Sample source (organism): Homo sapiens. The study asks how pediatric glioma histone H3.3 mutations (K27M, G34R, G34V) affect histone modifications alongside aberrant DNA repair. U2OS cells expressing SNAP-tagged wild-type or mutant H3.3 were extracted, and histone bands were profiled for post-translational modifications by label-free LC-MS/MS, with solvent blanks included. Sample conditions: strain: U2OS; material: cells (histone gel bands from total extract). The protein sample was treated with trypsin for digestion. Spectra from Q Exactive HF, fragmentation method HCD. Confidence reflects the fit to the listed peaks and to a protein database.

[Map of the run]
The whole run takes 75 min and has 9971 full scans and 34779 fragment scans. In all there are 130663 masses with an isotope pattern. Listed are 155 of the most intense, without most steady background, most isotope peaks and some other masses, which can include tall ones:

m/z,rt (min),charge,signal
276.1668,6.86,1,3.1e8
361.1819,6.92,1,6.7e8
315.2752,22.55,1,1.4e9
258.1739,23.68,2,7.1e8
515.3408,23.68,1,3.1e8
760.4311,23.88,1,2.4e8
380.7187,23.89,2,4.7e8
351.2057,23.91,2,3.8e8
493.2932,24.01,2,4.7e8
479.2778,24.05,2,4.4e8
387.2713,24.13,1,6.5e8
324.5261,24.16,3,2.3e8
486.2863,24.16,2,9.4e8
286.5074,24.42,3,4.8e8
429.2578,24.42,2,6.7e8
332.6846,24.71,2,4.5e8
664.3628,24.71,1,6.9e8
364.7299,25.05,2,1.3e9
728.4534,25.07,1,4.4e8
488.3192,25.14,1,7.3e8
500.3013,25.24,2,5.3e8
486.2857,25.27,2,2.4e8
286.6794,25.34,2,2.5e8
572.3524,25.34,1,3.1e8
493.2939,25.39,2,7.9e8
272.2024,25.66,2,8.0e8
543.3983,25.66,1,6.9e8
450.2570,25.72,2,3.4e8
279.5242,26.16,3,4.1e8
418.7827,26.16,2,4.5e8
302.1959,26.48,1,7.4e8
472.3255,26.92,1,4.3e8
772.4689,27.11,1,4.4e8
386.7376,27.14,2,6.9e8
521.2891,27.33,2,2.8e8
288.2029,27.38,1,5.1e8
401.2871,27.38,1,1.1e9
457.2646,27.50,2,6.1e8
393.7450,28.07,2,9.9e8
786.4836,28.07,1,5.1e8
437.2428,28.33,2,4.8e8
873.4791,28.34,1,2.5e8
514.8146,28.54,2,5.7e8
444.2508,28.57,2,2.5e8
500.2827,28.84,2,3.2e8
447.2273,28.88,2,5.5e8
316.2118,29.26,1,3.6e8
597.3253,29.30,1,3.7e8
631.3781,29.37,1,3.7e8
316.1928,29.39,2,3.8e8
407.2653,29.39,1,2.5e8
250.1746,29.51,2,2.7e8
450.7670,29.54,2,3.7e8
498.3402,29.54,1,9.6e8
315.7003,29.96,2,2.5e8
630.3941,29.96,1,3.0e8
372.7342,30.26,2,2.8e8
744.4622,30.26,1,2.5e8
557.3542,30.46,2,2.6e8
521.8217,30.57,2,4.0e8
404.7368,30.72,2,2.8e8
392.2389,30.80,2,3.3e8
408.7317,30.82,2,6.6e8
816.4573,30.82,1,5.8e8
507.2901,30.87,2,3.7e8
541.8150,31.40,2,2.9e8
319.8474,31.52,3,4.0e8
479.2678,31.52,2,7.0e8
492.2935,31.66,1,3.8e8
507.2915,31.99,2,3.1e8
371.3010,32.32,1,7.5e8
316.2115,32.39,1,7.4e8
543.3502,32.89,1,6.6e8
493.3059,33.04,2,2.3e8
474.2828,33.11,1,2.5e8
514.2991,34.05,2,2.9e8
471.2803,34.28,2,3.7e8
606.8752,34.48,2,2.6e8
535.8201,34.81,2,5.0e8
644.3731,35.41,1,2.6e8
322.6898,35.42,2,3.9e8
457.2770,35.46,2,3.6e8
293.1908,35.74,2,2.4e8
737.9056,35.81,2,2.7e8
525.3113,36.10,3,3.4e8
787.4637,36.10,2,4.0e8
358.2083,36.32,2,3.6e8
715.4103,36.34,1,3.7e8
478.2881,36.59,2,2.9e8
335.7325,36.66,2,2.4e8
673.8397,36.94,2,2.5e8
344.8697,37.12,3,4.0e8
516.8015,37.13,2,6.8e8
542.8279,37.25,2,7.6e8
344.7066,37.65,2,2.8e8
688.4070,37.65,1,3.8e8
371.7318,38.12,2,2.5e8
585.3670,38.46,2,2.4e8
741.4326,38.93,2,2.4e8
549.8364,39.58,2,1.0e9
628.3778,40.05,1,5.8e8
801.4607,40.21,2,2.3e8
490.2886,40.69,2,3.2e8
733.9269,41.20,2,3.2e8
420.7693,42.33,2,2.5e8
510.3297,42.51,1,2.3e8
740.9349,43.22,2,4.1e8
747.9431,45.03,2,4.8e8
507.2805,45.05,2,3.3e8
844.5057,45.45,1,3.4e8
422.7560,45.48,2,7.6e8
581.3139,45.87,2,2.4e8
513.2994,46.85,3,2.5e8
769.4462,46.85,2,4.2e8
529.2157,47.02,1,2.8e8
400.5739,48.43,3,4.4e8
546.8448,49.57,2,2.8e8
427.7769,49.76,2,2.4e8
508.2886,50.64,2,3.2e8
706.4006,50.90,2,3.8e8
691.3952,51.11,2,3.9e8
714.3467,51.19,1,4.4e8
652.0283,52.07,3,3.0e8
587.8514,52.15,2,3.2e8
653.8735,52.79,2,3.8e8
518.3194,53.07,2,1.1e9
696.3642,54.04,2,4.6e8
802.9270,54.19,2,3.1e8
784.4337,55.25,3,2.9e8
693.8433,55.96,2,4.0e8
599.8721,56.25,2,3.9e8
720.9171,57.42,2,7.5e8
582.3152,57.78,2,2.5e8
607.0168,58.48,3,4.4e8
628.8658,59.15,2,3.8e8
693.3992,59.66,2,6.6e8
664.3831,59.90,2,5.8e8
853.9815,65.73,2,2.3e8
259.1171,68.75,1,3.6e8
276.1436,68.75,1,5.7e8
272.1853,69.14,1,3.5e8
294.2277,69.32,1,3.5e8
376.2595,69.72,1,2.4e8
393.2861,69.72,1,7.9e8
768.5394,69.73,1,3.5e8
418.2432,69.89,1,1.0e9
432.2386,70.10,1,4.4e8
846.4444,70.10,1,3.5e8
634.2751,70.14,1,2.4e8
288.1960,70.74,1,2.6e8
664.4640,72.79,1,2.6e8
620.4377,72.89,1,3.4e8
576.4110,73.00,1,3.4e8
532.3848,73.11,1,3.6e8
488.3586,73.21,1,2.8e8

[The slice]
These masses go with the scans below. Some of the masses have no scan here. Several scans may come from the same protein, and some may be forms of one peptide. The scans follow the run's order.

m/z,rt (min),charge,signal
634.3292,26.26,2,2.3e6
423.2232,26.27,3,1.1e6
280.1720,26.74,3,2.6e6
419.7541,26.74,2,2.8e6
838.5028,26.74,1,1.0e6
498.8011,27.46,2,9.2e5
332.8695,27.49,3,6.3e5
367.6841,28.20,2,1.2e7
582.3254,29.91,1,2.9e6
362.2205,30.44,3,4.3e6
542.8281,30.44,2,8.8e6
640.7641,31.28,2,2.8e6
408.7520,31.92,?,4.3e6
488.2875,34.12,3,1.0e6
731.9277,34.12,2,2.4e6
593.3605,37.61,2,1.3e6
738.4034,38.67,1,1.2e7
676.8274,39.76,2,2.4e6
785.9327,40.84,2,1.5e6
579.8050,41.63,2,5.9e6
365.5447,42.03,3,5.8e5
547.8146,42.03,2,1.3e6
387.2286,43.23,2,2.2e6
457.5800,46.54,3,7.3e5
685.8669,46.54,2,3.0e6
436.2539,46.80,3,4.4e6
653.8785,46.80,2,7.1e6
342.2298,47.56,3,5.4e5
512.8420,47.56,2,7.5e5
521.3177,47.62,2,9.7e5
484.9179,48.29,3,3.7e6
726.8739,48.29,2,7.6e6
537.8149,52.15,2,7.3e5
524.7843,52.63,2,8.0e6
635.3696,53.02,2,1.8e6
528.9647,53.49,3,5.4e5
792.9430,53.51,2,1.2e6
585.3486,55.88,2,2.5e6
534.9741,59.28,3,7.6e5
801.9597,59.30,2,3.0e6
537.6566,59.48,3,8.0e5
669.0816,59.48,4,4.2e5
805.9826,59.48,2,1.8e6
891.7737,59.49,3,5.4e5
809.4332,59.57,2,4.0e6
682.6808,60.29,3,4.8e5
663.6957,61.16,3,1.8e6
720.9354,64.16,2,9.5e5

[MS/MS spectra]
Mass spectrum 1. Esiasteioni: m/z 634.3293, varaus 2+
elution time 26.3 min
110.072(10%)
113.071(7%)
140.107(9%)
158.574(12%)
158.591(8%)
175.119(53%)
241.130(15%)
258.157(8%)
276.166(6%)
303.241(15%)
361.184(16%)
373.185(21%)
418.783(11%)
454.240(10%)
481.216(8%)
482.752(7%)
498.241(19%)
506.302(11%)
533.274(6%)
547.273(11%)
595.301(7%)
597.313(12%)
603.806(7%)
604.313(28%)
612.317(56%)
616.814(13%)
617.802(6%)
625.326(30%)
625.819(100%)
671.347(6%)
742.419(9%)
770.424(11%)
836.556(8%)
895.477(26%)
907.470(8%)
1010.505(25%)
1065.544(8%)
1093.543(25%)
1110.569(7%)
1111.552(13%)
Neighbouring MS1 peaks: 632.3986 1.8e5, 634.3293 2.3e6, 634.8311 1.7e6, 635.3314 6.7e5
Ions assigned:
m/z 175.119: y1
m/z 361.184: y3
m/z 498.241: y4
m/z 597.313: y5
m/z 895.477: y7
m/z 1010.505: y8
m/z 258.157: b2
m/z 373.185: b3
m/z 671.347: b5
m/z 770.424: b6
m/z 907.470: b7
m/z 454.240: b7^2+
m/z 482.752: b8^2+
m/z 1093.543: b9
m/z 547.273: b9^2+
m/z 481.216: y4-NH3
m/z 241.130: b2-NH3
m/z 742.419: a6
m/z 1065.544: a9
m/z 625.326: p-H2O^2+
m/z 625.819: p-NH3^2+
m/z 110.072: Imm-H
Sequence: TRDNK(prop)VHGER
Estimated confidence: highly likely, 90%
Source protein: Threonine--tRNA ligase 1, cytoplasmic (TARS1, P26639)

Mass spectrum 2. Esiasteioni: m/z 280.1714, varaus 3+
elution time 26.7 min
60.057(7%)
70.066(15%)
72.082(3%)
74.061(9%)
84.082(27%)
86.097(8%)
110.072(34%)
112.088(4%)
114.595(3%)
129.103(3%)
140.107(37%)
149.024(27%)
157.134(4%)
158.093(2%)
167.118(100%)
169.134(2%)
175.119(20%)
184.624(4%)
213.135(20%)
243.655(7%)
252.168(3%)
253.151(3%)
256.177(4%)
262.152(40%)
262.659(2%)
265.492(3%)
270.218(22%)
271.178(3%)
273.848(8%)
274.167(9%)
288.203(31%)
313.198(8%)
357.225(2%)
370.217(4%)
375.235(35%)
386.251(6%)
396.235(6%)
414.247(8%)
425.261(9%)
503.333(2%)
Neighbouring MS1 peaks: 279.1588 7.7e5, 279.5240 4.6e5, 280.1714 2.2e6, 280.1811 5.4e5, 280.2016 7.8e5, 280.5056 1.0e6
Ions assigned:
m/z 175.119: y1
m/z 288.203: y2
m/z 425.261: y3
m/z 213.135: y3^2+
m/z 256.177: b2
m/z 313.198: b3
m/z 414.247: b4
m/z 158.093: y1-NH3
m/z 271.178: y2-NH3
m/z 396.235: b4-H2O
m/z 386.251: a4
m/z 274.167: p-H2O^3+
m/z 72.082: Imm-V
m/z 74.061: Imm-T
m/z 86.097: Imm-L/I
m/z 110.072: Imm-H
m/z 112.088: Imm-R-NH3
Sequence: RVGTHIR
Estimated confidence: almost certain, 99%
Source protein: Large ribosomal subunit protein eL36 (RPL36, Q9Y3U8)

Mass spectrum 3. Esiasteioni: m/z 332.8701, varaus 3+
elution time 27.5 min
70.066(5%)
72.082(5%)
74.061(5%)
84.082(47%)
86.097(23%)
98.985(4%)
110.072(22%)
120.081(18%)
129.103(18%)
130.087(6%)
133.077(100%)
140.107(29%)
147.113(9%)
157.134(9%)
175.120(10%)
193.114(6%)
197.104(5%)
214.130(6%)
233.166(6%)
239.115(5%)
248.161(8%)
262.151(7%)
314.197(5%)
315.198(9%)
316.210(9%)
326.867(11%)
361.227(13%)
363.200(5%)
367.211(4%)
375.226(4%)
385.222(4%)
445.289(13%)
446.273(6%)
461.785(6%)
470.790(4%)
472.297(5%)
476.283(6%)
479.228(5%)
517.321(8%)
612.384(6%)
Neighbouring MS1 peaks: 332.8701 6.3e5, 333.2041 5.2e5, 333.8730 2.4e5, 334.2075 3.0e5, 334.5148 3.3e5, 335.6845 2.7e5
Ions assigned:
m/z 147.113: y1
m/z 74.061: y1^2+
m/z 248.161: y2
m/z 385.222: y3
m/z 193.114: y3^2+
m/z 214.130: b2
m/z 612.384: b5
m/z 375.226: b6^2+
m/z 129.103: y1-H2O
m/z 130.087: y1-NH3
m/z 367.211: y3-H2O
m/z 197.104: b2-NH3
m/z 326.867: p-H2O^3+
m/z 84.082: Imm-K-NH3
m/z 86.097: Imm-L/I
m/z 110.072: Imm-H
Sequence: GRLTK(prop)HTK
Estimated confidence: highly likely, 85%
Source protein: Large ribosomal subunit protein eL36 (RPL36, Q9Y3U8)

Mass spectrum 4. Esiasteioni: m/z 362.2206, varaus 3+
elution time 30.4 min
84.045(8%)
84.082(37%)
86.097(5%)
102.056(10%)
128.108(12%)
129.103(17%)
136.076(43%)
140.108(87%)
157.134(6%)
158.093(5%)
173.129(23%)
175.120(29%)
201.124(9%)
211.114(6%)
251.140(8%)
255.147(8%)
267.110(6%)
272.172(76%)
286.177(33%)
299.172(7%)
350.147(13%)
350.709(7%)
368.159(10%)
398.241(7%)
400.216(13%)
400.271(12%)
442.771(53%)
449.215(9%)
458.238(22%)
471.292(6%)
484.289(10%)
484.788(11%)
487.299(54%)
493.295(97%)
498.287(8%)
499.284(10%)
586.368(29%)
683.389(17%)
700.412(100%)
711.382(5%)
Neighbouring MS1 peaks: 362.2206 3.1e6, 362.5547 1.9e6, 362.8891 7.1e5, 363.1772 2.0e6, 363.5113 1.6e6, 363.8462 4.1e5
Ions assigned:
m/z 175.120: y1
m/z 272.172: y2
m/z 400.271: y3
m/z 487.299: y4
m/z 586.368: y5
m/z 700.412: y6
m/z 350.709: y6^2+
m/z 442.771: y7^2+
m/z 493.295: y8^2+
m/z 201.124: b2
m/z 499.284: b4
m/z 158.093: y1-NH3
m/z 255.147: y2-NH3
m/z 683.389: y6-NH3
m/z 484.289: y8-H2O^2+
m/z 398.241: b7-H2O^2+
m/z 173.129: a2
m/z 471.292: a4
m/z 286.177: internal TK(prop)
m/z 299.172: internal K(prop)N
m/z 84.082: Imm-K-NH3
m/z 484.788: y8-H2O^2+ iso1
Sequence: VTK(prop)NVSKPR
Estimated confidence: highly likely, 90%
Source protein: Large ribosomal subunit protein eL36 (RPL36, Q9Y3U8)

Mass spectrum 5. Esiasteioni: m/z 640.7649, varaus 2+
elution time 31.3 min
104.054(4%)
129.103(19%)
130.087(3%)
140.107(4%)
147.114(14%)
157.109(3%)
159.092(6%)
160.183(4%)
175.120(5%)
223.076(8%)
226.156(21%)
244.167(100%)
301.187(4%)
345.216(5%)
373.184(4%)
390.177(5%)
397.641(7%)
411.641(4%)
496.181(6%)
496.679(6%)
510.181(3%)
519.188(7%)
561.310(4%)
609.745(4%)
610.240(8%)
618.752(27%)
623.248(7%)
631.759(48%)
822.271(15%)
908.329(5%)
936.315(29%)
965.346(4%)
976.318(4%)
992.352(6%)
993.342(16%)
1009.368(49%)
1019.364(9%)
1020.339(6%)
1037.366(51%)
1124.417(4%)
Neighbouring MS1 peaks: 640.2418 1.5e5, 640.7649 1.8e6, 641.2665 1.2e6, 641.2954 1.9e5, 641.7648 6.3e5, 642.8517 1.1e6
Ions assigned: none
Sequence: no confident match

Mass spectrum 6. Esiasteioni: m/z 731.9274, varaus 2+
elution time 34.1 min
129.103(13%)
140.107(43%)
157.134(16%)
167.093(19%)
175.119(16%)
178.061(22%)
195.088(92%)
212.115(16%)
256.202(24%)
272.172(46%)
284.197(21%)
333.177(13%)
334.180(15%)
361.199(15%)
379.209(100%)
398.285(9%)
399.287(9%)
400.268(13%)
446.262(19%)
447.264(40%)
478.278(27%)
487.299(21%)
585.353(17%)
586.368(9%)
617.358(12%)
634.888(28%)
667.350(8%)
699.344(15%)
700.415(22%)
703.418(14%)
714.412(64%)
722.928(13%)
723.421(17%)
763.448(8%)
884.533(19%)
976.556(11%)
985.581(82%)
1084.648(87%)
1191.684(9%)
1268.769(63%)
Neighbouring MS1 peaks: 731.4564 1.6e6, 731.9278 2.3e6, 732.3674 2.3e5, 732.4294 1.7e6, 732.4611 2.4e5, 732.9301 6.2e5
Against scan 4, this peptide measures about 378.20 Da heavier. The peaks in common include that scan's y1, y2, y3, y4, y5 and y6.
Ions assigned:
m/z 175.119: y1
m/z 272.172: y2
m/z 400.268: y3
m/z 487.299: y4
m/z 586.368: y5
m/z 700.415: y6
m/z 884.533: y7
m/z 985.581: y8
m/z 1084.648: y9
m/z 1268.769: y10
m/z 634.888: y10^2+
m/z 703.418: y11^2+
m/z 195.088: b2
m/z 379.209: b3
m/z 478.278: b4
m/z 763.448: b6
m/z 976.556: b8
m/z 1191.684: b10
m/z 361.199: b3-H2O
m/z 167.093: a2
m/z 722.928: p-H2O^2+
m/z 723.421: p-NH3^2+
m/z 256.202: internal K(prop)V-CO
m/z 284.197: internal K(prop)V
Sequence: GHK(prop)VTK(prop)NVSKPR
Estimated confidence: highly likely, 90%
Source protein: Large ribosomal subunit protein eL36 (RPL36, Q9Y3U8)

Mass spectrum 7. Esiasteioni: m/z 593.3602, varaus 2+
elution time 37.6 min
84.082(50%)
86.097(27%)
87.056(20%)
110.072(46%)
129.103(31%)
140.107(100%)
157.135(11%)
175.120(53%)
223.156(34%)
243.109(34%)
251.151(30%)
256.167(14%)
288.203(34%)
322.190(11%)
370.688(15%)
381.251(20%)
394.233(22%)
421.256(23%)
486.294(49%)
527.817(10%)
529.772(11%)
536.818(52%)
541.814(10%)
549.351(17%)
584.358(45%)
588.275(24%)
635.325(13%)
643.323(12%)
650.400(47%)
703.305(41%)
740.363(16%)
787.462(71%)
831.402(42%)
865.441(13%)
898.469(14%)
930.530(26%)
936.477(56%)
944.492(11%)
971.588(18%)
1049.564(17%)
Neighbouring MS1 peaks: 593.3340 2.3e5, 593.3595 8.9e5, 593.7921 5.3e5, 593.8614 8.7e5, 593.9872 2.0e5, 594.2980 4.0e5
Ions assigned:
m/z 175.120: y1
m/z 421.256: y3
m/z 549.351: y4
m/z 650.400: y5
m/z 787.462: y6
m/z 394.233: y6^2+
m/z 971.588: y7
m/z 486.294: y7^2+
m/z 536.818: y8^2+
m/z 527.817: y8-H2O^2+
m/z 381.251: b3-H2O
m/z 584.358: p-H2O^2+
m/z 322.190: internal K(prop)H
m/z 84.082: Imm-K-NH3
m/z 86.097: Imm-L/I
m/z 110.072: Imm-H
Sequence: LTK(prop)HTKFVR
Estimated confidence: highly likely, 90%
Source protein: Large ribosomal subunit protein eL36 (RPL36, Q9Y3U8)

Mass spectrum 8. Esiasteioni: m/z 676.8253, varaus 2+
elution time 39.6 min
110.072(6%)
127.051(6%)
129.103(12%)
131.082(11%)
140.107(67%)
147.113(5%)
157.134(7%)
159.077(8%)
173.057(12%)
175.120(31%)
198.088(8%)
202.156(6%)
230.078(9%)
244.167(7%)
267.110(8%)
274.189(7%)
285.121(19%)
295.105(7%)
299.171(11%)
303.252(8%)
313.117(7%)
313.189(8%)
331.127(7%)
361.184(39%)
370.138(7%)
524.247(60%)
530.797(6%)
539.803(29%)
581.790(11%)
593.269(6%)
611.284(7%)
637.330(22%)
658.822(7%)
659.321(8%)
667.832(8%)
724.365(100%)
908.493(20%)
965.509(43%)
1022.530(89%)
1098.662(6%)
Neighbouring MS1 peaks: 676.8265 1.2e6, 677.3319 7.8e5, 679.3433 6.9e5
Ions assigned:
m/z 175.120: y1
m/z 361.184: y3
m/z 524.247: y4
m/z 637.330: y5
m/z 724.365: y6
m/z 908.493: y7
m/z 965.509: y8
m/z 1022.530: y9
m/z 173.057: b2
m/z 230.078: b3
m/z 331.127: b4
m/z 313.117: b4-H2O
m/z 370.138: b5-H2O
m/z 611.284: b7-H2O
m/z 131.082: internal GT-CO
m/z 159.077: internal GT
m/z 299.171: internal GGK(prop)
Sequence: GDGTGGK(prop)SIYGER
Estimated confidence: highly likely, 90%
Source protein: Peptidyl-prolyl cis-trans isomerase B (PPIB, P23284)

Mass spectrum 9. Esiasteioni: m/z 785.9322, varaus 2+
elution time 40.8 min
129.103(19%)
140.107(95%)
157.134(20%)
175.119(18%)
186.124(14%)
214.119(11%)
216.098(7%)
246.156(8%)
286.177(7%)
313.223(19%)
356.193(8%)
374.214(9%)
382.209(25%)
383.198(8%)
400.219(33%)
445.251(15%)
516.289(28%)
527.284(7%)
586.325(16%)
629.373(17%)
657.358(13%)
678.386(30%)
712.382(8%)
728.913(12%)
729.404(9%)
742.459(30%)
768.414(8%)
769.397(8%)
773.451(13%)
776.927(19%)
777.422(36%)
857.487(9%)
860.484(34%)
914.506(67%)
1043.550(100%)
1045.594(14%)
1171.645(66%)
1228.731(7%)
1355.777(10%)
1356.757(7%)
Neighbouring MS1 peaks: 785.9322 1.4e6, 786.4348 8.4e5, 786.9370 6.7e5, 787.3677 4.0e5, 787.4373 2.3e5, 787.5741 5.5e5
Ions assigned:
m/z 175.119: y1
m/z 246.156: y2
m/z 374.214: y3
m/z 445.251: y4
m/z 516.289: y5
m/z 629.373: y6
m/z 742.459: y7
m/z 857.487: y8
m/z 914.506: y9
m/z 1043.550: y10
m/z 1171.645: y11
m/z 586.325: y11^2+
m/z 1355.777: y12
m/z 678.386: y12^2+
m/z 728.913: y13^2+
m/z 216.098: b2
m/z 400.219: b3
m/z 657.358: b5
m/z 382.209: b3-H2O
m/z 776.927: p-H2O^2+
m/z 777.422: p-NH3^2+
m/z 286.177: internal TK(prop)
m/z 313.223: internal K(prop)K
Sequence: NTK(prop)KEGDLIAAQAR
Estimated confidence: highly likely, 90%
Source protein: Prelamin-A/C (LMNA, P02545)

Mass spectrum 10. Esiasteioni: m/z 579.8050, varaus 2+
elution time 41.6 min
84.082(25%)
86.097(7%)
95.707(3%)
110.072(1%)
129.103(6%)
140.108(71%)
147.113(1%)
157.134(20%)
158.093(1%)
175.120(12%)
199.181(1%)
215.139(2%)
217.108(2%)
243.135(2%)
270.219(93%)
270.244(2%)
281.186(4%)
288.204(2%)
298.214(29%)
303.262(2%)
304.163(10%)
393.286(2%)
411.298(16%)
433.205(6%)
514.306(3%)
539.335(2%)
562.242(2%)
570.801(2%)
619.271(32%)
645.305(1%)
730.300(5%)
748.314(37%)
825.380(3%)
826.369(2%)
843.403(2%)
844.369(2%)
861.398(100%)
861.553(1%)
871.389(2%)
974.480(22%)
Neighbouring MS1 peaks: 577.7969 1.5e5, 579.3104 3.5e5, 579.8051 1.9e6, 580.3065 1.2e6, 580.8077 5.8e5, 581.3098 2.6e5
Ions assigned:
m/z 175.120: y1
m/z 304.163: y2
m/z 433.205: y3
m/z 619.271: y5
m/z 748.314: y6
m/z 861.398: y7
m/z 974.480: y8
m/z 298.214: b2
m/z 411.298: b3
m/z 158.093: y1-NH3
m/z 730.300: y6-H2O
m/z 844.369: y7-NH3
m/z 281.186: b2-NH3
m/z 393.286: b3-H2O
m/z 157.134: a1
m/z 270.219: a2
m/z 570.801: p-H2O^2+
m/z 215.139: internal LE-CO
m/z 243.135: internal LE
m/z 86.097: Imm-L/I
Sequence: K(prop)LLEGEEER
Estimated confidence: highly likely, 85%
Alternative assignments: (prop)-KLLEGEEER - less likely, 5%
Same sequence; the site is what is uncertain.
Source protein: Prelamin-A/C (LMNA, P02545) (or a close relative)

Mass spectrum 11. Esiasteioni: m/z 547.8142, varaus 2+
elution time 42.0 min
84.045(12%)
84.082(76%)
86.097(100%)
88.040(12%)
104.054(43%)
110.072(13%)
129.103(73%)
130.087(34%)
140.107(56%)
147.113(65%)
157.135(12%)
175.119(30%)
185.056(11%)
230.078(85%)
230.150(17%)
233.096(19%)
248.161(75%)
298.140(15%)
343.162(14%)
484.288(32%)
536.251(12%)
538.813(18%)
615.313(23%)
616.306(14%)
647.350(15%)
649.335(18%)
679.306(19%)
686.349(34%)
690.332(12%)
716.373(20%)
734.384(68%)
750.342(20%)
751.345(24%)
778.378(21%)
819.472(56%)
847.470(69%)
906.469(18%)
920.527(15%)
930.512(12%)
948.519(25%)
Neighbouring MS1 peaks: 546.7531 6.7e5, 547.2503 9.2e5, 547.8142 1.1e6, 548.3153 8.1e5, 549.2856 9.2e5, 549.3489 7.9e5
Ions assigned:
m/z 147.113: y1
m/z 248.161: y2
m/z 484.288: b4
m/z 647.350: b5
m/z 734.384: b6
m/z 847.470: b7
m/z 948.519: b8
m/z 129.103: y1-H2O
m/z 130.087: y1-NH3
m/z 230.150: y2-H2O
m/z 716.373: b6-H2O
m/z 930.512: b8-H2O
m/z 819.472: a7
m/z 920.527: a8
m/z 538.813: p-H2O^2+
m/z 84.082: Imm-K-NH3
m/z 86.097: Imm-L/I
m/z 88.040: Imm-D
Sequence: IRVDYSITK
Estimated confidence: almost certain, 99%
Source protein: Transformer-2 protein homolog alpha (TRA2A, Q13595)
Probable second peptide in the scan: MEDETQKELETMR, charge 3, m/z 547.25; its peaks: y1 175.119, y4 536.251, y5 649.335, y6 778.378, y7 906.469

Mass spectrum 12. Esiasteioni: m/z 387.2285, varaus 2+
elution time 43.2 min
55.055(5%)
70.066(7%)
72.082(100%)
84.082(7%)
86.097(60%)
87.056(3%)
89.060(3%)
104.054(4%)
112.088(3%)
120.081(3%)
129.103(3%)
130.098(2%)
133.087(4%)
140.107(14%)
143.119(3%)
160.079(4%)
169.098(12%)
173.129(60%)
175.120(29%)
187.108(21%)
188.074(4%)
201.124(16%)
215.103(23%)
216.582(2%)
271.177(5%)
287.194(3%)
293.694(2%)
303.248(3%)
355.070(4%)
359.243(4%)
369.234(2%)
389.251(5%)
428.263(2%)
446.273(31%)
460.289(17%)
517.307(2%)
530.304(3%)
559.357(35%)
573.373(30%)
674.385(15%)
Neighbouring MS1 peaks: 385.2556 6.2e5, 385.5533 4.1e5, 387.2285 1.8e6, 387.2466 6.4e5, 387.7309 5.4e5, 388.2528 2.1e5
Ions assigned:
m/z 175.120: y1
m/z 389.251: y3
m/z 446.273: y4
m/z 559.357: y5
m/z 674.385: y6
m/z 215.103: b2
m/z 271.177: y2-NH3
m/z 428.263: y4-H2O
m/z 187.108: a2
m/z 72.082: Imm-V
m/z 86.097: Imm-L/I
m/z 112.088: Imm-R-NH3
Sequence: VDLGTLR
Estimated confidence: highly likely, 90%
Source protein: HLA class I histocompatibility antigen, A alpha chain (HLA-A, P04439)

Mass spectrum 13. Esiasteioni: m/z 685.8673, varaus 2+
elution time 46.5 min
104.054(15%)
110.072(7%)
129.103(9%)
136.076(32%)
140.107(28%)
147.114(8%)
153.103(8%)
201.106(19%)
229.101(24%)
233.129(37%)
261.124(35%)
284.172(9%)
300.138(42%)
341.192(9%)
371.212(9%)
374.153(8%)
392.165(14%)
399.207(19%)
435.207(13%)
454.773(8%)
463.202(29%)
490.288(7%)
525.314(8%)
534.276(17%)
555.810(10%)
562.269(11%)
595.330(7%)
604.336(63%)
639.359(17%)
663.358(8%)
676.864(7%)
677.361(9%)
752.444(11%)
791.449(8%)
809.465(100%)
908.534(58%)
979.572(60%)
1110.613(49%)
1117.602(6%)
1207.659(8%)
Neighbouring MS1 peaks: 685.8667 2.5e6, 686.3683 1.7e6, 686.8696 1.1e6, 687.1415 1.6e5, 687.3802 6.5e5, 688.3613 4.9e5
Ions assigned:
m/z 147.114: y1
m/z 284.172: y2
m/z 341.192: y3
m/z 525.314: y4
m/z 639.359: y5
m/z 752.444: y6
m/z 809.465: y7
m/z 908.534: y8
m/z 454.773: y8^2+
m/z 979.572: y9
m/z 490.288: y9^2+
m/z 1110.613: y10
m/z 555.810: y10^2+
m/z 1207.659: y11
m/z 604.336: y11^2+
m/z 261.124: b2
m/z 392.165: b3
m/z 463.202: b4
m/z 562.269: b5
m/z 129.103: y1-H2O
m/z 374.153: b3-H2O
m/z 233.129: a2
m/z 435.207: a4
m/z 534.276: a5
m/z 676.864: p-H2O^2+
m/z 677.361: p-NH3^2+
m/z 201.106: internal PM-CO
m/z 229.101: internal PM
m/z 300.138: internal PMA
m/z 399.207: internal PMAV
m/z 104.054: Imm-M
m/z 110.072: Imm-H
m/z 136.076: Imm-Y
Sequence: YPMAVGLNK(prop)GHK
Estimated confidence: highly likely, 90%
Source protein: Large ribosomal subunit protein eL36 (RPL36, Q9Y3U8)

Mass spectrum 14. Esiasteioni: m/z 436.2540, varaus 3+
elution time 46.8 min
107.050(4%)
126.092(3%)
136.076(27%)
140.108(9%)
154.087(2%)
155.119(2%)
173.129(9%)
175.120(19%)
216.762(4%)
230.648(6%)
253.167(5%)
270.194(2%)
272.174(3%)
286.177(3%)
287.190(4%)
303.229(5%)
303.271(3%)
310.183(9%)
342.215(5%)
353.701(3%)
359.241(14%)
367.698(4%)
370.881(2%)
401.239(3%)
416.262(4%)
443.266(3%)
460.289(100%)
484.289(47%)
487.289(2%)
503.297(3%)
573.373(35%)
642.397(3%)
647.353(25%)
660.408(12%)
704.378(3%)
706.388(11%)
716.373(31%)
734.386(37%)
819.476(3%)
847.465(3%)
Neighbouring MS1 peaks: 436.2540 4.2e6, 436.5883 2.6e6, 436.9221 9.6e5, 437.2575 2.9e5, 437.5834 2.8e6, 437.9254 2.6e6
Relative to scan 11, this peptide measures about 212.13 Da heavier. Shared peaks include scan 11's b4, b5, b6 and b7. Shifted by that mass: that scan's y1 to 359.241 (y2 here), y2 to 460.289 (y3 here).
Ions assigned:
m/z 175.120: y1
m/z 359.241: y2
m/z 460.289: y3
m/z 230.648: y3^2+
m/z 573.373: y4
m/z 287.190: y4^2+
m/z 660.408: y5
m/z 270.194: b2
m/z 484.289: b4
m/z 647.353: b5
m/z 734.386: b6
m/z 367.698: b6^2+
m/z 847.465: b7
m/z 342.215: y2-NH3
m/z 443.266: y3-NH3
m/z 642.397: y5-H2O
m/z 253.167: b2-NH3
m/z 716.373: b6-H2O
m/z 706.388: a6
m/z 819.476: a7
m/z 286.177: internal TK(prop)
m/z 136.076: Imm-Y
Sequence: IRVDYSITK(prop)R
Estimated confidence: highly likely, 90%
Source protein: Transformer-2 protein homolog alpha (TRA2A, Q13595)

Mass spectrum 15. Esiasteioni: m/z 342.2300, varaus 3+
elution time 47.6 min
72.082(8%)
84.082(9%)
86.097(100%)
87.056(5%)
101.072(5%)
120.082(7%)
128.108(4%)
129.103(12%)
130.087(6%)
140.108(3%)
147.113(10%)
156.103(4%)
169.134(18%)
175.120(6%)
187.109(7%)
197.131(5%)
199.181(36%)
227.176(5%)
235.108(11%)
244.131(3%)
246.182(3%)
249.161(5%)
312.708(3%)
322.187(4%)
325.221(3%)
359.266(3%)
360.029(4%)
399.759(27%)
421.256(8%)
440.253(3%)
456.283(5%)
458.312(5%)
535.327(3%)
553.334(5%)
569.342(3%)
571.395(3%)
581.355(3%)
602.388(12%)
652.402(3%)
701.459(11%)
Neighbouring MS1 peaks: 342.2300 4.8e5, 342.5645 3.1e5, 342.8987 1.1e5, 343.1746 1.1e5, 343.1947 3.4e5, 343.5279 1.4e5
Ions assigned:
m/z 147.113: y1
m/z 246.182: y2
m/z 359.266: y3
m/z 602.388: y5
m/z 701.459: y6
m/z 399.759: y7^2+
m/z 227.176: b2
m/z 129.103: y1-H2O
m/z 130.087: y1-NH3
m/z 199.181: a2
m/z 169.134: internal PV-CO
m/z 197.131: internal PV
m/z 244.131: internal DK
m/z 440.253: internal PVDK
m/z 456.283: internal VDKL
m/z 553.334: internal PVDKL
m/z 652.402: internal PVDKLV
m/z 72.082: Imm-V
m/z 84.082: Imm-K-NH3
m/z 86.097: Imm-L/I
Sequence: IIPVDKLVK
Estimated confidence: almost certain, 99%
Source protein: Microtubule-associated protein RP/EB family member 1 (MAPRE1, Q15691)

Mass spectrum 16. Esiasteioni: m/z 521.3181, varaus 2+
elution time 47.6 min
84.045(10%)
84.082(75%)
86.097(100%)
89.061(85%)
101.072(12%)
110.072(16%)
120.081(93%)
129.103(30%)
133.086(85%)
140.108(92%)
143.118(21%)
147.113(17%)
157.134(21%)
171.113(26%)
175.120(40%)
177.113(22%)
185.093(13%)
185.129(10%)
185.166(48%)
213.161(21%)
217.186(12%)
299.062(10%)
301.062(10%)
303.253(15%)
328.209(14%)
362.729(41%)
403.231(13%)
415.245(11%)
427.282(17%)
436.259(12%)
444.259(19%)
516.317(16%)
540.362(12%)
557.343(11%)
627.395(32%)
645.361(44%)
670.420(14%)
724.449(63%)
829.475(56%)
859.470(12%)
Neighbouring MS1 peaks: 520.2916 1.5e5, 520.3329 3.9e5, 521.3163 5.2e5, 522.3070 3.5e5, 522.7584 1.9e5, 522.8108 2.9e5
Ions assigned:
m/z 175.120: y1
m/z 403.231: y3
m/z 516.317: y4
m/z 645.361: y5
m/z 829.475: y6
m/z 415.245: y6^2+
m/z 213.161: b2
m/z 185.166: a2
m/z 84.045: Imm-E-H2O
m/z 86.097: Imm-L/I
Sequence: VLK(prop)EIVER
Estimated confidence: highly likely, 90%
Source protein: Caprin-1 (CAPRIN1, Q14444)

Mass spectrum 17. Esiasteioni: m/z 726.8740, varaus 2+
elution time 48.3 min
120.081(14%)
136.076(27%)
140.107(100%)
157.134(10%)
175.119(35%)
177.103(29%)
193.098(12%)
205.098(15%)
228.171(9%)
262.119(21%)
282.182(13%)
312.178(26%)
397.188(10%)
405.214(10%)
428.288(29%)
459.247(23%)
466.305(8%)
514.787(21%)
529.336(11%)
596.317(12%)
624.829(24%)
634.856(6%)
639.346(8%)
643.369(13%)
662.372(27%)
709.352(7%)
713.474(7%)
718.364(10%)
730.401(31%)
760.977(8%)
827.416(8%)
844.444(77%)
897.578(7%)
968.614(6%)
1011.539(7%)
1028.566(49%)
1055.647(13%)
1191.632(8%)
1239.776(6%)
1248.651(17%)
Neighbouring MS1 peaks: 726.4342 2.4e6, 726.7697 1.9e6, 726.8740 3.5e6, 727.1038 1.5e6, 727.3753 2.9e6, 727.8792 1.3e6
Ions assigned:
m/z 175.119: y1
m/z 312.178: y2
m/z 459.247: y3
m/z 643.369: y4
m/z 730.401: y5
m/z 844.444: y6
m/z 1028.566: y7
m/z 514.787: y7^2+
m/z 1191.632: y8
m/z 596.317: y8^2+
m/z 1248.651: y9
m/z 624.829: y9^2+
m/z 205.098: b2
m/z 262.119: b3
m/z 827.416: y6-NH3
m/z 1011.539: y7-NH3
m/z 177.103: a2
m/z 718.364: p-NH3^2+
m/z 405.214: internal GYK(prop)
m/z 120.081: Imm-F
m/z 136.076: Imm-Y
Sequence: GFGYK(prop)NSK(prop)FHR
Estimated confidence: highly likely, 90%
Source protein: Peptidyl-prolyl cis-trans isomerase B (PPIB, P23284)

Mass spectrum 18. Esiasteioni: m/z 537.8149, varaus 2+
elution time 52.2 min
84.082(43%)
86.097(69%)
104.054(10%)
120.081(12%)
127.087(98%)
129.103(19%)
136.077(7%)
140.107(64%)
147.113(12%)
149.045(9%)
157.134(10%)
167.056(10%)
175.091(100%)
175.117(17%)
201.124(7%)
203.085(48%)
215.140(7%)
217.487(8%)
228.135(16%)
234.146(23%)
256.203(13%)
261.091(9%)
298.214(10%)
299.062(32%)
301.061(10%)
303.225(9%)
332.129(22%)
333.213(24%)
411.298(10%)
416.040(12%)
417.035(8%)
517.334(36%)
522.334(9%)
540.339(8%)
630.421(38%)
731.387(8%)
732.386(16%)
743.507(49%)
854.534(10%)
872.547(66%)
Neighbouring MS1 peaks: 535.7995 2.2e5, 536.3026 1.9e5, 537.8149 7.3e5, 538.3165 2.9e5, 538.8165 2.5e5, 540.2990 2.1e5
Ions assigned:
m/z 147.113: y1
m/z 234.146: y2
m/z 333.213: y3
m/z 517.334: y4
m/z 630.421: y5
m/z 743.507: y6
m/z 872.547: y7
m/z 203.085: b2
m/z 332.129: b3
m/z 129.103: y1-H2O
m/z 854.534: y7-H2O
m/z 175.091: a2
m/z 261.091: internal ME
m/z 298.214: internal LK(prop)
m/z 411.298: internal LLK(prop)
m/z 540.339: internal ELLK(prop)
m/z 84.082: Imm-K-NH3
m/z 86.097: Imm-L/I
m/z 104.054: Imm-M
Sequence: AMELLK(prop)VSK
Estimated confidence: highly likely, 90%
Source protein: Large ribosomal subunit protein eL36 (RPL36, Q9Y3U8)

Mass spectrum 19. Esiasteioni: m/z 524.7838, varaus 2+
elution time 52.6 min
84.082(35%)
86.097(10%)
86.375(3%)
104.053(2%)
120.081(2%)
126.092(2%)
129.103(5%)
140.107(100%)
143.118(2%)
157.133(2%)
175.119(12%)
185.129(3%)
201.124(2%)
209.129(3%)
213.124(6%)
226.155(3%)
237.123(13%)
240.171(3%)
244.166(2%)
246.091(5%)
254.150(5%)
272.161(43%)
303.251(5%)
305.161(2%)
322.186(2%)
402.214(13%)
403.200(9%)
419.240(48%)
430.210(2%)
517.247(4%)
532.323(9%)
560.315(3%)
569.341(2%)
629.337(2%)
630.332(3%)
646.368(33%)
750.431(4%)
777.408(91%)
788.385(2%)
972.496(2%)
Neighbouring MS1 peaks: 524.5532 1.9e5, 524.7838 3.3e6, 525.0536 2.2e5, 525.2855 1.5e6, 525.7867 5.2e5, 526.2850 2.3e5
Ions assigned:
m/z 175.119: y1
m/z 419.240: y3
m/z 532.323: y4
m/z 402.214: b4
m/z 517.247: b5
m/z 630.332: b6
m/z 777.408: b7
m/z 629.337: y5-H2O
m/z 84.082: Imm-K-NH3
m/z 86.097: Imm-L/I
m/z 104.053: Imm-M
m/z 120.081: Imm-F
Sequence: KMAADIFPR
Estimated confidence: less likely, 30%
Source protein: BTB/POZ domain-containing protein 3 (BTBD3, Q9Y2F9), if the peptide is right

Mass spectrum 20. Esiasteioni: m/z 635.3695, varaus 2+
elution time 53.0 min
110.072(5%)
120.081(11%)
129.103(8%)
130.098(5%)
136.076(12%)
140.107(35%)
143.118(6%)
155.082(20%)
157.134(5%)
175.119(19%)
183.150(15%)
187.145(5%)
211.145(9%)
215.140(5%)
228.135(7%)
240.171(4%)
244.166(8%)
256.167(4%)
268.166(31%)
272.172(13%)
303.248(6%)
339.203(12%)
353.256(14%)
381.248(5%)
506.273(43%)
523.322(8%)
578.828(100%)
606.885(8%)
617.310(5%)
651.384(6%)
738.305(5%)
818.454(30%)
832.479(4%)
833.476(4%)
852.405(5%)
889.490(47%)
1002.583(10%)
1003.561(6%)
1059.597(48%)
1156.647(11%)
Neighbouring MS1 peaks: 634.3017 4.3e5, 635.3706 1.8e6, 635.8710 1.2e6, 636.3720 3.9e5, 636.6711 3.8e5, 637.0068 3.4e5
Ions assigned:
m/z 175.119: y1
m/z 506.273: y4
m/z 818.454: y6
m/z 889.490: y7
m/z 1002.583: y8
m/z 1059.597: y9
m/z 1156.647: y10
m/z 578.828: y10^2+
m/z 211.145: b2
m/z 268.166: b3
m/z 381.248: b4
m/z 617.310: y5-NH3
m/z 183.150: a2
m/z 240.171: a3
m/z 353.256: a4
m/z 155.082: internal PG
m/z 256.167: internal AK(prop)
m/z 339.203: internal PGLA
m/z 523.322: internal PGLAK(prop)
m/z 651.384: internal PGLAK(prop)Q
m/z 120.081: Imm-F
Sequence: LPGLAK(prop)QPSFR
Estimated confidence: highly likely, 90%
Source protein: Lysosomal protective protein (CTSA, P10619)

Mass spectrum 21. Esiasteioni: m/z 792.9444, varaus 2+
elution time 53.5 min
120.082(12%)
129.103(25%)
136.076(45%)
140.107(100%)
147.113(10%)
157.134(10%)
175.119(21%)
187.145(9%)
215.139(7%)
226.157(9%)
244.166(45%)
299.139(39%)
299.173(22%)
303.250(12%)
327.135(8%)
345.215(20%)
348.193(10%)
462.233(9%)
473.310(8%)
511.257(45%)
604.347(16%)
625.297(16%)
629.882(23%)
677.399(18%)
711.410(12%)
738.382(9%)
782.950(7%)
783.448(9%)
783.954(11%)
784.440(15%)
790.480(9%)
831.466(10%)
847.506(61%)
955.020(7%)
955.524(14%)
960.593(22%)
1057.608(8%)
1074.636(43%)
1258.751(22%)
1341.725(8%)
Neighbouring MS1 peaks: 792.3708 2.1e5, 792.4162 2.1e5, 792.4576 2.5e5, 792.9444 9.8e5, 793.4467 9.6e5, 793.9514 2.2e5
Ions assigned:
m/z 147.113: y1
m/z 244.166: y2
m/z 345.215: y3
m/z 473.310: y4
m/z 677.399: y6
m/z 790.480: y7
m/z 847.506: y8
m/z 960.593: y9
m/z 1074.636: y10
m/z 1258.751: y11
m/z 629.882: y11^2+
m/z 711.410: y12^2+
m/z 327.135: b2
m/z 511.257: b3
m/z 625.297: b4
m/z 738.382: b5
m/z 1341.725: b11
m/z 129.103: y1-H2O
m/z 226.157: y2-H2O
m/z 1057.608: y10-NH3
m/z 299.139: a2
m/z 784.440: p-NH3^2+
m/z 299.173: internal K(prop)N
m/z 348.193: internal YK(prop)
m/z 462.233: internal YK(prop)N
m/z 120.082: Imm-F
m/z 136.076: Imm-Y
Sequence: YYK(prop)NIGLGFKTPK
Estimated confidence: highly likely, 90%
Source protein: Small ribosomal subunit protein uS17 (RPS11, P62280)

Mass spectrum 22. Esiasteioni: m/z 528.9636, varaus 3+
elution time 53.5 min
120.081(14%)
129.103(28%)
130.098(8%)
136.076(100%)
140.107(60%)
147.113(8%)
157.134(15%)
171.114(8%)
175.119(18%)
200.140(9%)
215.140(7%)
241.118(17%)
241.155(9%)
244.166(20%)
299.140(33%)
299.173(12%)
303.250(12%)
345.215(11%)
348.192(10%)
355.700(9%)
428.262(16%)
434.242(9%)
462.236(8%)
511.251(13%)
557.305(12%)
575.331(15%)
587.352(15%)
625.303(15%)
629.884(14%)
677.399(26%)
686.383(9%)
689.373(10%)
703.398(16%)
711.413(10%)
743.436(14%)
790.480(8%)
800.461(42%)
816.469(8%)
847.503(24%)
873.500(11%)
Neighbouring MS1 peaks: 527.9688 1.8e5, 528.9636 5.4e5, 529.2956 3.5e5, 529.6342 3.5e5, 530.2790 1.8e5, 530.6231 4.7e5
The same neutral mass as scan 21, in a different charge state and at about the same time. Shared peaks include scan 21's y1, y2, y3, y6, y7, y8, y11^2+ and y12^2+.
Ions assigned:
m/z 147.113: y1
m/z 244.166: y2
m/z 345.215: y3
m/z 677.399: y6
m/z 790.480: y7
m/z 847.503: y8
m/z 629.884: y11^2+
m/z 711.413: y12^2+
m/z 511.251: b3
m/z 625.303: b4
m/z 129.103: y1-H2O
m/z 299.140: a2
m/z 171.114: internal IG
m/z 299.173: internal K(prop)N
m/z 348.192: internal YK(prop)
m/z 434.242: internal GFKT
m/z 462.236: internal YK(prop)N
m/z 120.081: Imm-F
m/z 136.076: Imm-Y
Sequence: YYK(prop)NIGLGFKTPK
Estimated confidence: highly likely, 90%
Source protein: Small ribosomal subunit protein uS17 (RPS11, P62280)

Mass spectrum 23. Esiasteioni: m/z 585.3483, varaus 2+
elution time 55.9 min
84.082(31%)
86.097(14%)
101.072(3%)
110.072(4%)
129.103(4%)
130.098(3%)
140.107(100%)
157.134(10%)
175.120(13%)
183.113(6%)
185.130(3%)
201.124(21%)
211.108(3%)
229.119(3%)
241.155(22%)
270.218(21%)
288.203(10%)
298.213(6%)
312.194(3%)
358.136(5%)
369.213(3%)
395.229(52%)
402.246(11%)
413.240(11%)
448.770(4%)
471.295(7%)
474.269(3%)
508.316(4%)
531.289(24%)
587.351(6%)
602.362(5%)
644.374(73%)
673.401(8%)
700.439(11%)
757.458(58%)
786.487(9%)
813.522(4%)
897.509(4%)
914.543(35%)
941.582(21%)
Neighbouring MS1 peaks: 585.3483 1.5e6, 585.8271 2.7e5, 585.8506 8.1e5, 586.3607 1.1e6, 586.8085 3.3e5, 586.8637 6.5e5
Ions assigned:
m/z 175.120: y1
m/z 288.203: y2
m/z 402.246: y3
m/z 531.289: y4
m/z 644.374: y5
m/z 757.458: y6
m/z 941.582: y7
m/z 471.295: y7^2+
m/z 229.119: b2
m/z 413.240: b3
m/z 211.108: b2-H2O
m/z 395.229: b3-H2O
m/z 508.316: b4-H2O
m/z 201.124: a2
m/z 270.218: internal K(prop)I-CO
m/z 298.213: internal K(prop)I
m/z 86.097: Imm-L/I
Sequence: EVK(prop)ILENLR
Estimated confidence: highly likely, 90%
Source protein: Casein kinase II subunit alpha' (CSNK2A2, P19784)

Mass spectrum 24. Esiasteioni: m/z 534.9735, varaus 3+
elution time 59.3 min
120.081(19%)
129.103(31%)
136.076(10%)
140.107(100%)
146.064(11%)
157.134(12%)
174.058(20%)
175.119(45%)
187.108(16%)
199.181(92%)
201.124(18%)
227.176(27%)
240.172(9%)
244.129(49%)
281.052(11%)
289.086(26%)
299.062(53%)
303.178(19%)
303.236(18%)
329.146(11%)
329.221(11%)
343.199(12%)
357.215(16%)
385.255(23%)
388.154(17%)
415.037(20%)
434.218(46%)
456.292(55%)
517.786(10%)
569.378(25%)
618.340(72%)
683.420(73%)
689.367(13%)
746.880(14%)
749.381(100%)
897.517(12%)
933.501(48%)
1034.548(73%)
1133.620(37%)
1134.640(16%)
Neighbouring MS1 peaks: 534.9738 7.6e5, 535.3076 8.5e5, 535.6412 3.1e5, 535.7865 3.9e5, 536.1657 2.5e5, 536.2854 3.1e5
Ions assigned:
m/z 175.119: y1
m/z 303.178: y2
m/z 434.218: y3
m/z 618.340: y4
m/z 749.381: y5
m/z 933.501: y6
m/z 1034.548: y7
m/z 1133.620: y8
m/z 227.176: b2
m/z 199.181: a2
m/z 201.124: internal LS
m/z 244.129: internal SGV
m/z 343.199: internal SGVV
m/z 357.215: internal LSGV
Sequence: ILSGVVTK(prop)MK(prop)MQR
Estimated confidence: highly likely, 90%
Source protein: Small ribosomal subunit protein uS17 (RPS11, P62280)

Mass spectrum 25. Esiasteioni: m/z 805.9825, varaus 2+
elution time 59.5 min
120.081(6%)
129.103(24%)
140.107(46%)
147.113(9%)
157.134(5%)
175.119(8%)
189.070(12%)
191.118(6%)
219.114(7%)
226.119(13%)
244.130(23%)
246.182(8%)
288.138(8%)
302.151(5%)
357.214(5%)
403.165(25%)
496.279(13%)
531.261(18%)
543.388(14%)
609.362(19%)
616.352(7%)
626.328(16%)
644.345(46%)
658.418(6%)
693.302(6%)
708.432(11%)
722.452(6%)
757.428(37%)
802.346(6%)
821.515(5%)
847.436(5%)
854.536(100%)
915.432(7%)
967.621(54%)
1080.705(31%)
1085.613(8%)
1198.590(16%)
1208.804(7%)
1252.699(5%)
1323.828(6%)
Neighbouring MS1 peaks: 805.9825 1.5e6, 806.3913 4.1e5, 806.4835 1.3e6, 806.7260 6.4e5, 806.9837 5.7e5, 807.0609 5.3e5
Ions assigned:
m/z 147.113: y1
m/z 246.182: y2
m/z 543.388: y4
m/z 658.418: y5
m/z 854.536: y7
m/z 967.621: y8
m/z 1080.705: y9
m/z 1208.804: y10
m/z 1323.828: y11
m/z 189.070: b2
m/z 288.138: b3
m/z 403.165: b4
m/z 531.261: b5
m/z 644.345: b6
m/z 757.428: b7
m/z 1252.699: b11
m/z 129.103: y1-H2O
m/z 626.328: b6-H2O
m/z 616.352: a6
m/z 244.130: internal DK
m/z 357.214: internal DKI
m/z 496.279: internal PVDK(prop)
m/z 609.362: internal PVDK(prop)L
m/z 708.432: internal PVDK(prop)LV
Sequence: MGVDKIIPVDK(prop)LVK
Estimated confidence: highly likely, 90%
Source protein: Microtubule-associated protein RP/EB family member 1 (MAPRE1, Q15691)

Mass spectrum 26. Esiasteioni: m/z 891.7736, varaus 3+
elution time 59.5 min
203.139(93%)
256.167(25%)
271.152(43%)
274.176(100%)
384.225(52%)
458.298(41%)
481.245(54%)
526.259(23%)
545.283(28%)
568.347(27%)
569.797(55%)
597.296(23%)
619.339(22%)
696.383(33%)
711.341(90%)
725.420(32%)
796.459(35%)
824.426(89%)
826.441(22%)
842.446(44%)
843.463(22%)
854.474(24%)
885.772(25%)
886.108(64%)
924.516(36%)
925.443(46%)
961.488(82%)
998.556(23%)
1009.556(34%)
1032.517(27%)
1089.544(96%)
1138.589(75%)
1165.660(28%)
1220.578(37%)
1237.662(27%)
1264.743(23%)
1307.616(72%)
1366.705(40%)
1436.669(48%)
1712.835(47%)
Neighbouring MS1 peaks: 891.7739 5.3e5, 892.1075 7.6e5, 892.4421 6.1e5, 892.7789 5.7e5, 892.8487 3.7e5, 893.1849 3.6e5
Ions assigned:
m/z 526.259: y4
m/z 597.296: y5
m/z 711.341: y6
m/z 824.426: y7
m/z 961.488: y8
m/z 481.245: y8^2+
m/z 1032.517: y9
m/z 1089.544: y10
m/z 545.283: y10^2+
m/z 1220.578: y11
m/z 1307.616: y12
m/z 1436.669: y13
m/z 271.152: b2
m/z 696.383: b7
m/z 1009.556: b9
m/z 1138.589: b10
m/z 569.797: b10^2+
m/z 1237.662: b11
m/z 619.339: b11^2+
m/z 1366.705: b12
m/z 1712.835: b16
m/z 925.443: b17^2+
m/z 885.772: p-H2O^3+
m/z 886.108: p-NH3^3+
Sequence: NRPGSALEK(prop)EVESMGAHLNAYSTR
Estimated confidence: highly likely, 90%
Source protein: Cytochrome b-c1 complex subunit 1, mitochondrial (UQCRC1, P31930)

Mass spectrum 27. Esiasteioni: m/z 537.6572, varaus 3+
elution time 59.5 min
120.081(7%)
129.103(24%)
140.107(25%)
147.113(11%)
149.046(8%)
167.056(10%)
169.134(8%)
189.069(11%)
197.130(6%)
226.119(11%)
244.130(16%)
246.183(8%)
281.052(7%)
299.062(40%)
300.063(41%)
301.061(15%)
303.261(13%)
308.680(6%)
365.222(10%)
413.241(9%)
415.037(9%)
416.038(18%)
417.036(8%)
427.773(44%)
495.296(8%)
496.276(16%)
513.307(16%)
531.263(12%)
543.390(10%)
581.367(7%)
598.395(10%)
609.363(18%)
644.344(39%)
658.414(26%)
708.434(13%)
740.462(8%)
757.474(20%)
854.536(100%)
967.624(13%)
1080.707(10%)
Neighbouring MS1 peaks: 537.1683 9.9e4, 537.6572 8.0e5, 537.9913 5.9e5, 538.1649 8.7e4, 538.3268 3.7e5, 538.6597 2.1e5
Same neutral mass as scan 25, at another charge and at about the same time. Shared peaks include that scan's b6, y1, y2, y4, y5, y7, y8 and y9.
Ions assigned:
m/z 147.113: y1
m/z 246.183: y2
m/z 543.390: y4
m/z 658.414: y5
m/z 854.536: y7
m/z 427.773: y7^2+
m/z 967.624: y8
m/z 1080.707: y9
m/z 740.462: y13^2+
m/z 189.069: b2
m/z 531.263: b5
m/z 644.344: b6
m/z 129.103: y1-H2O
m/z 169.134: internal PV-CO
m/z 197.130: internal PV
m/z 244.130: internal DK
m/z 413.241: internal DK(prop)L
m/z 496.276: internal PVDK(prop)
m/z 609.363: internal PVDK(prop)L
m/z 708.434: internal PVDK(prop)LV
Sequence: MGVDKIIPVDK(prop)LVK
Estimated confidence: highly likely, 90%
Source protein: Microtubule-associated protein RP/EB family member 1 (MAPRE1, Q15691)

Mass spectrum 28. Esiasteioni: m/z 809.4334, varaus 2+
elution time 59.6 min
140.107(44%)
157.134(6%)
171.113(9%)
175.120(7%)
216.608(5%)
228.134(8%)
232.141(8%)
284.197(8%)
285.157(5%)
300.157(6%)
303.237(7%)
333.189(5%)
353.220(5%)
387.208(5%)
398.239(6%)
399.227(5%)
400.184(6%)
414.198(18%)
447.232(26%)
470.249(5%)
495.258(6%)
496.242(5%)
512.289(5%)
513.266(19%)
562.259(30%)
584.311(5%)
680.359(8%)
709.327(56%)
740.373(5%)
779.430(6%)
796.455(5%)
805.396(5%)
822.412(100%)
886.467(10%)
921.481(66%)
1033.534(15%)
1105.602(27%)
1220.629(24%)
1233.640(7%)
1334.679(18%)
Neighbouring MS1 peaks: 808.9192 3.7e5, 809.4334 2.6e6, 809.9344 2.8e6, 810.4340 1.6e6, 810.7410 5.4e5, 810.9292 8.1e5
Ions assigned:
m/z 175.120: y1
m/z 232.141: y2
m/z 333.189: y3
m/z 447.232: y4
m/z 562.259: y5
m/z 709.327: y6
m/z 822.412: y7
m/z 921.481: y8
m/z 1105.602: y9
m/z 1220.629: y10
m/z 1334.679: y11
m/z 171.113: b2
m/z 284.197: b3
m/z 398.239: b4
m/z 513.266: b5
m/z 796.455: b7
m/z 495.258: b5-H2O
m/z 496.242: b5-NH3
m/z 680.359: b6-NH3
m/z 779.430: b7-NH3
m/z 228.134: internal LN
m/z 285.157: internal GLN
m/z 300.157: internal DK(prop)
m/z 399.227: internal DK(prop)V
m/z 400.184: internal GLND
m/z 414.198: internal NDK(prop)
Sequence: LGLNDK(prop)VLFDNTGR
Estimated confidence: highly likely, 90%
Source protein: AP-1 complex subunit mu-1 (AP1M1, Q9BXS5)

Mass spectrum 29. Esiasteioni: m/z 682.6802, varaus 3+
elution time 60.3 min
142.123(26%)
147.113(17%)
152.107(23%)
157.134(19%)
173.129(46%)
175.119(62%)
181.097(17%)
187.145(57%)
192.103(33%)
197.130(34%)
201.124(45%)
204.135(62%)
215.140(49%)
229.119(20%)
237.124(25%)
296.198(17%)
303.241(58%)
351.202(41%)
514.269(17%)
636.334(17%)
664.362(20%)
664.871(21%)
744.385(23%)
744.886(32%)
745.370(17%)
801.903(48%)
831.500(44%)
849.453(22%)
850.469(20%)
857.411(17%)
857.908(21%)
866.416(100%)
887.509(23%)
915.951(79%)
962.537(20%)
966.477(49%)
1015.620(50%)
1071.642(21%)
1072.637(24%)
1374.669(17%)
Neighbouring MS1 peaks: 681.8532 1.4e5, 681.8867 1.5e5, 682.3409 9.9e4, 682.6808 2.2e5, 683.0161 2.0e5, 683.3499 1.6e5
Ions assigned:
m/z 147.113: y1
m/z 204.135: y2
m/z 351.202: y3
m/z 514.269: y4
m/z 1374.669: y10
m/z 744.385: y11^2+
m/z 801.903: y12^2+
m/z 866.416: y13^2+
m/z 915.951: y14^2+
m/z 966.477: y15^2+
m/z 215.140: b2
m/z 857.411: y13-H2O^2+
m/z 857.908: y13-NH3^2+
m/z 197.130: b2-H2O
m/z 296.198: b3-H2O
m/z 187.145: a2
m/z 173.129: internal TV-CO
m/z 201.124: internal TV
m/z 229.119: internal VE
m/z 744.886: y11^2+ iso1
Sequence: LTVEDLEK(prop)ERDFYFGK selected as M+1
Estimated confidence: highly likely, 90%
Source protein: Microtubule-associated protein RP/EB family member 1 (MAPRE1, Q15691)

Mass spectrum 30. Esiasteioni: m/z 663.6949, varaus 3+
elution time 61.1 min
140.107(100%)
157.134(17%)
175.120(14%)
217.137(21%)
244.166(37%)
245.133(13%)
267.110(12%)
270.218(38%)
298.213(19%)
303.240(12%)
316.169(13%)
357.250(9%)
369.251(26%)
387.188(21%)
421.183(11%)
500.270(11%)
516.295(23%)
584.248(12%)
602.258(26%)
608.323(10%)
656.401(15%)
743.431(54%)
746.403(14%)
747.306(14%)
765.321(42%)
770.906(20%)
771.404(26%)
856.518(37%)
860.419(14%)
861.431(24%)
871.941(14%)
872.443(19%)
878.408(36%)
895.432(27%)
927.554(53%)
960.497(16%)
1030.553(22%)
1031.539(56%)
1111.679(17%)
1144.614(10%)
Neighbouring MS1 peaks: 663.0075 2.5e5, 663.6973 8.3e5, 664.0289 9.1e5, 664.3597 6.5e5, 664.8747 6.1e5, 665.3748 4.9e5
Ions assigned:
m/z 244.166: y2
m/z 357.250: y3
m/z 656.401: y5
m/z 743.431: y6
m/z 856.518: y7
m/z 927.554: y8
m/z 1111.679: y9
m/z 267.110: b2
m/z 602.258: b5
m/z 765.321: b6
m/z 878.408: b7
m/z 421.183: b4-H2O
m/z 584.248: b5-H2O
m/z 747.306: b6-H2O
m/z 369.251: internal IK(prop)A
m/z 387.188: internal SK(prop)D
m/z 500.270: internal LSK(prop)D
Sequence: EHTAYYIK(prop)ALSK(prop)DLPK
Estimated confidence: highly likely, 90%
Source protein: Cytochrome b-c1 complex subunit 1, mitochondrial (UQCRC1, P31930)

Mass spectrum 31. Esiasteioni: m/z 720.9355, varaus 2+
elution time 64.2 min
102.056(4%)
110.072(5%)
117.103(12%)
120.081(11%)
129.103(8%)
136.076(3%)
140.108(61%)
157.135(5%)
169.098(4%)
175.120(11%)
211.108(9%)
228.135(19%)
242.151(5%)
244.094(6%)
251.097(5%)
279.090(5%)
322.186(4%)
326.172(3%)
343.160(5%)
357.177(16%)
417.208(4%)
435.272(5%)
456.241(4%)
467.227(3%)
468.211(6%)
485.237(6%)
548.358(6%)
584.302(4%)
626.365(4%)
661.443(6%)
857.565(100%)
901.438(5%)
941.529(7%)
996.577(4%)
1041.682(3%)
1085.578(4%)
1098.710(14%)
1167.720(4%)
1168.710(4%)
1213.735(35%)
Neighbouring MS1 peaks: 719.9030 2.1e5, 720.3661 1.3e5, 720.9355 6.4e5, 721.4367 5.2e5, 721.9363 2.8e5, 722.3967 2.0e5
Ions assigned:
m/z 175.120: y1
m/z 322.186: y2
m/z 435.272: y3
m/z 548.358: y4
m/z 661.443: y5
m/z 857.565: y7
m/z 1041.682: y8
m/z 1098.710: y9
m/z 1213.735: y10
m/z 228.135: b2
m/z 343.160: b3
m/z 584.302: b5
m/z 211.108: b2-NH3
m/z 242.151: internal GK(prop)
m/z 244.094: internal QD
m/z 357.177: internal DGK(prop)
m/z 485.237: internal QDGK(prop)
m/z 120.081: Imm-F
Sequence: VQDGK(prop)PVILLFR
Estimated confidence: highly likely, 90%
Source protein: Aladin (AAAS, Q9NRG9)

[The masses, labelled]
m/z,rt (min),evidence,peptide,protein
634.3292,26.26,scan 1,TRDNK(prop)VHGER,TARS1
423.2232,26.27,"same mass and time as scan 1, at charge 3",TRDNK(prop)VHGER,TARS1
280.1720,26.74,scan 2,RVGTHIR,RPL36
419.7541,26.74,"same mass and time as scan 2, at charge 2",RVGTHIR,RPL36
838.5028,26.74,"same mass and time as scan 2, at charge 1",RVGTHIR,RPL36
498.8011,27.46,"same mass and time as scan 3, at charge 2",GRLTK(prop)HTK,RPL36
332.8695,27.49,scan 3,GRLTK(prop)HTK,RPL36
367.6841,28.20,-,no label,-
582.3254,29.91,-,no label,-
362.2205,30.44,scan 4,VTK(prop)NVSKPR,RPL36
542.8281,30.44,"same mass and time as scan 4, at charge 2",VTK(prop)NVSKPR,RPL36
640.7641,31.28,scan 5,no label,-
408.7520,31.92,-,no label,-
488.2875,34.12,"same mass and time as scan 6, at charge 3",GHK(prop)VTK(prop)NVSKPR,RPL36
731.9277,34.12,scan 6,GHK(prop)VTK(prop)NVSKPR,RPL36
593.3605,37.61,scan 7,LTK(prop)HTKFVR,RPL36
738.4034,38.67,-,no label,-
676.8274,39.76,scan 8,GDGTGGK(prop)SIYGER,PPIB
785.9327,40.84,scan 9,NTK(prop)KEGDLIAAQAR,LMNA
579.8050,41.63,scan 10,K(prop)LLEGEEER (site uncertain),LMNA (or a close relative)
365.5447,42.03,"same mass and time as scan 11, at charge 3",IRVDYSITK,TRA2A
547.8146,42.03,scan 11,IRVDYSITK,TRA2A
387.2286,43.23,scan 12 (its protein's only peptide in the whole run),VDLGTLR,HLA-A (rests on one peptide)
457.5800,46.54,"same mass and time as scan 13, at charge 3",YPMAVGLNK(prop)GHK,RPL36
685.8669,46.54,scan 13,YPMAVGLNK(prop)GHK,RPL36
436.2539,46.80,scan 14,IRVDYSITK(prop)R,TRA2A
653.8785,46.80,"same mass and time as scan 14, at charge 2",IRVDYSITK(prop)R,TRA2A
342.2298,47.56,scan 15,IIPVDKLVK,MAPRE1
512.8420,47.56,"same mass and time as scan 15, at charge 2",IIPVDKLVK,MAPRE1
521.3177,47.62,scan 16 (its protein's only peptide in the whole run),VLK(prop)EIVER,CAPRIN1 (rests on one peptide)
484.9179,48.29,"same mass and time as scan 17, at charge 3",GFGYK(prop)NSK(prop)FHR,PPIB
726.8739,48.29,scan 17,GFGYK(prop)NSK(prop)FHR,PPIB
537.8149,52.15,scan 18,AMELLK(prop)VSK,RPL36
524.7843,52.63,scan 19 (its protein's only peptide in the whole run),KMAADIFPR (only a guess),"BTBD3, if the peptide is right (rests on one peptide)"
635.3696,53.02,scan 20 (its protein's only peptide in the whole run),LPGLAK(prop)QPSFR,CTSA (rests on one peptide)
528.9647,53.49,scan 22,YYK(prop)NIGLGFKTPK,RPS11
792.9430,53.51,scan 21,YYK(prop)NIGLGFKTPK,RPS11
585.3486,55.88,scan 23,EVK(prop)ILENLR,CSNK2A2
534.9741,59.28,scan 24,ILSGVVTK(prop)MK(prop)MQR,RPS11
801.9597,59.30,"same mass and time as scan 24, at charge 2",ILSGVVTK(prop)MK(prop)MQR,RPS11
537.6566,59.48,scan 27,MGVDKIIPVDK(prop)LVK,MAPRE1
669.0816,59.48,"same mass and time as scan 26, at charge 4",NRPGSALEK(prop)EVESMGAHLNAYSTR,UQCRC1
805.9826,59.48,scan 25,MGVDKIIPVDK(prop)LVK,MAPRE1
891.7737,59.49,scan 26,NRPGSALEK(prop)EVESMGAHLNAYSTR,UQCRC1
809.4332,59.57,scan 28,LGLNDK(prop)VLFDNTGR,AP1M1
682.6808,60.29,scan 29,LTVEDLEK(prop)ERDFYFGK selected as M+1,MAPRE1
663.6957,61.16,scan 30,EHTAYYIK(prop)ALSK(prop)DLPK,UQCRC1
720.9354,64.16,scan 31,VQDGK(prop)PVILLFR,AAAS

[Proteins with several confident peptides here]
- Scans 2, 3, 4, 6, 7, 13 and 18: 7 peptides of Large ribosomal subunit protein eL36 (RPL36, Q9Y3U8). These scans cover residues 5-25, 31-41, 57-65 and 76-82 of its 105 residues.
- Scans 8 and 17: 2 peptides of Peptidyl-prolyl cis-trans isomerase B (PPIB, P23284). These scans cover residues 85-95 and 110-122 of its 216 residues.
- Scans 9 and 10: 2 peptides of Prelamin-A/C (LMNA, P02545). These scans cover residues 120-133 and 378-386 of its 664 residues. 1 of the peptides could also come from a close relative.
- Scans 11 and 14: 2 peptides of Transformer-2 protein homolog alpha (TRA2A, Q13595). These scans cover residues 190-199 of its 282 residues.
- Scans 15, 25, 27 and 29: 3 peptides of Microtubule-associated protein RP/EB family member 1 (MAPRE1, Q15691). These scans cover residues 85-98 and 205-220 of its 268 residues.
- Scans 21, 22 and 24: 2 peptides of Small ribosomal subunit protein uS17 (RPS11, P62280). These scans cover residues 36-48 and 72-84 of its 158 residues.
- Scans 26 and 30: 2 peptides of Cytochrome b-c1 complex subunit 1, mitochondrial (UQCRC1, P31930). These scans cover residues 103-142 of its 480 residues.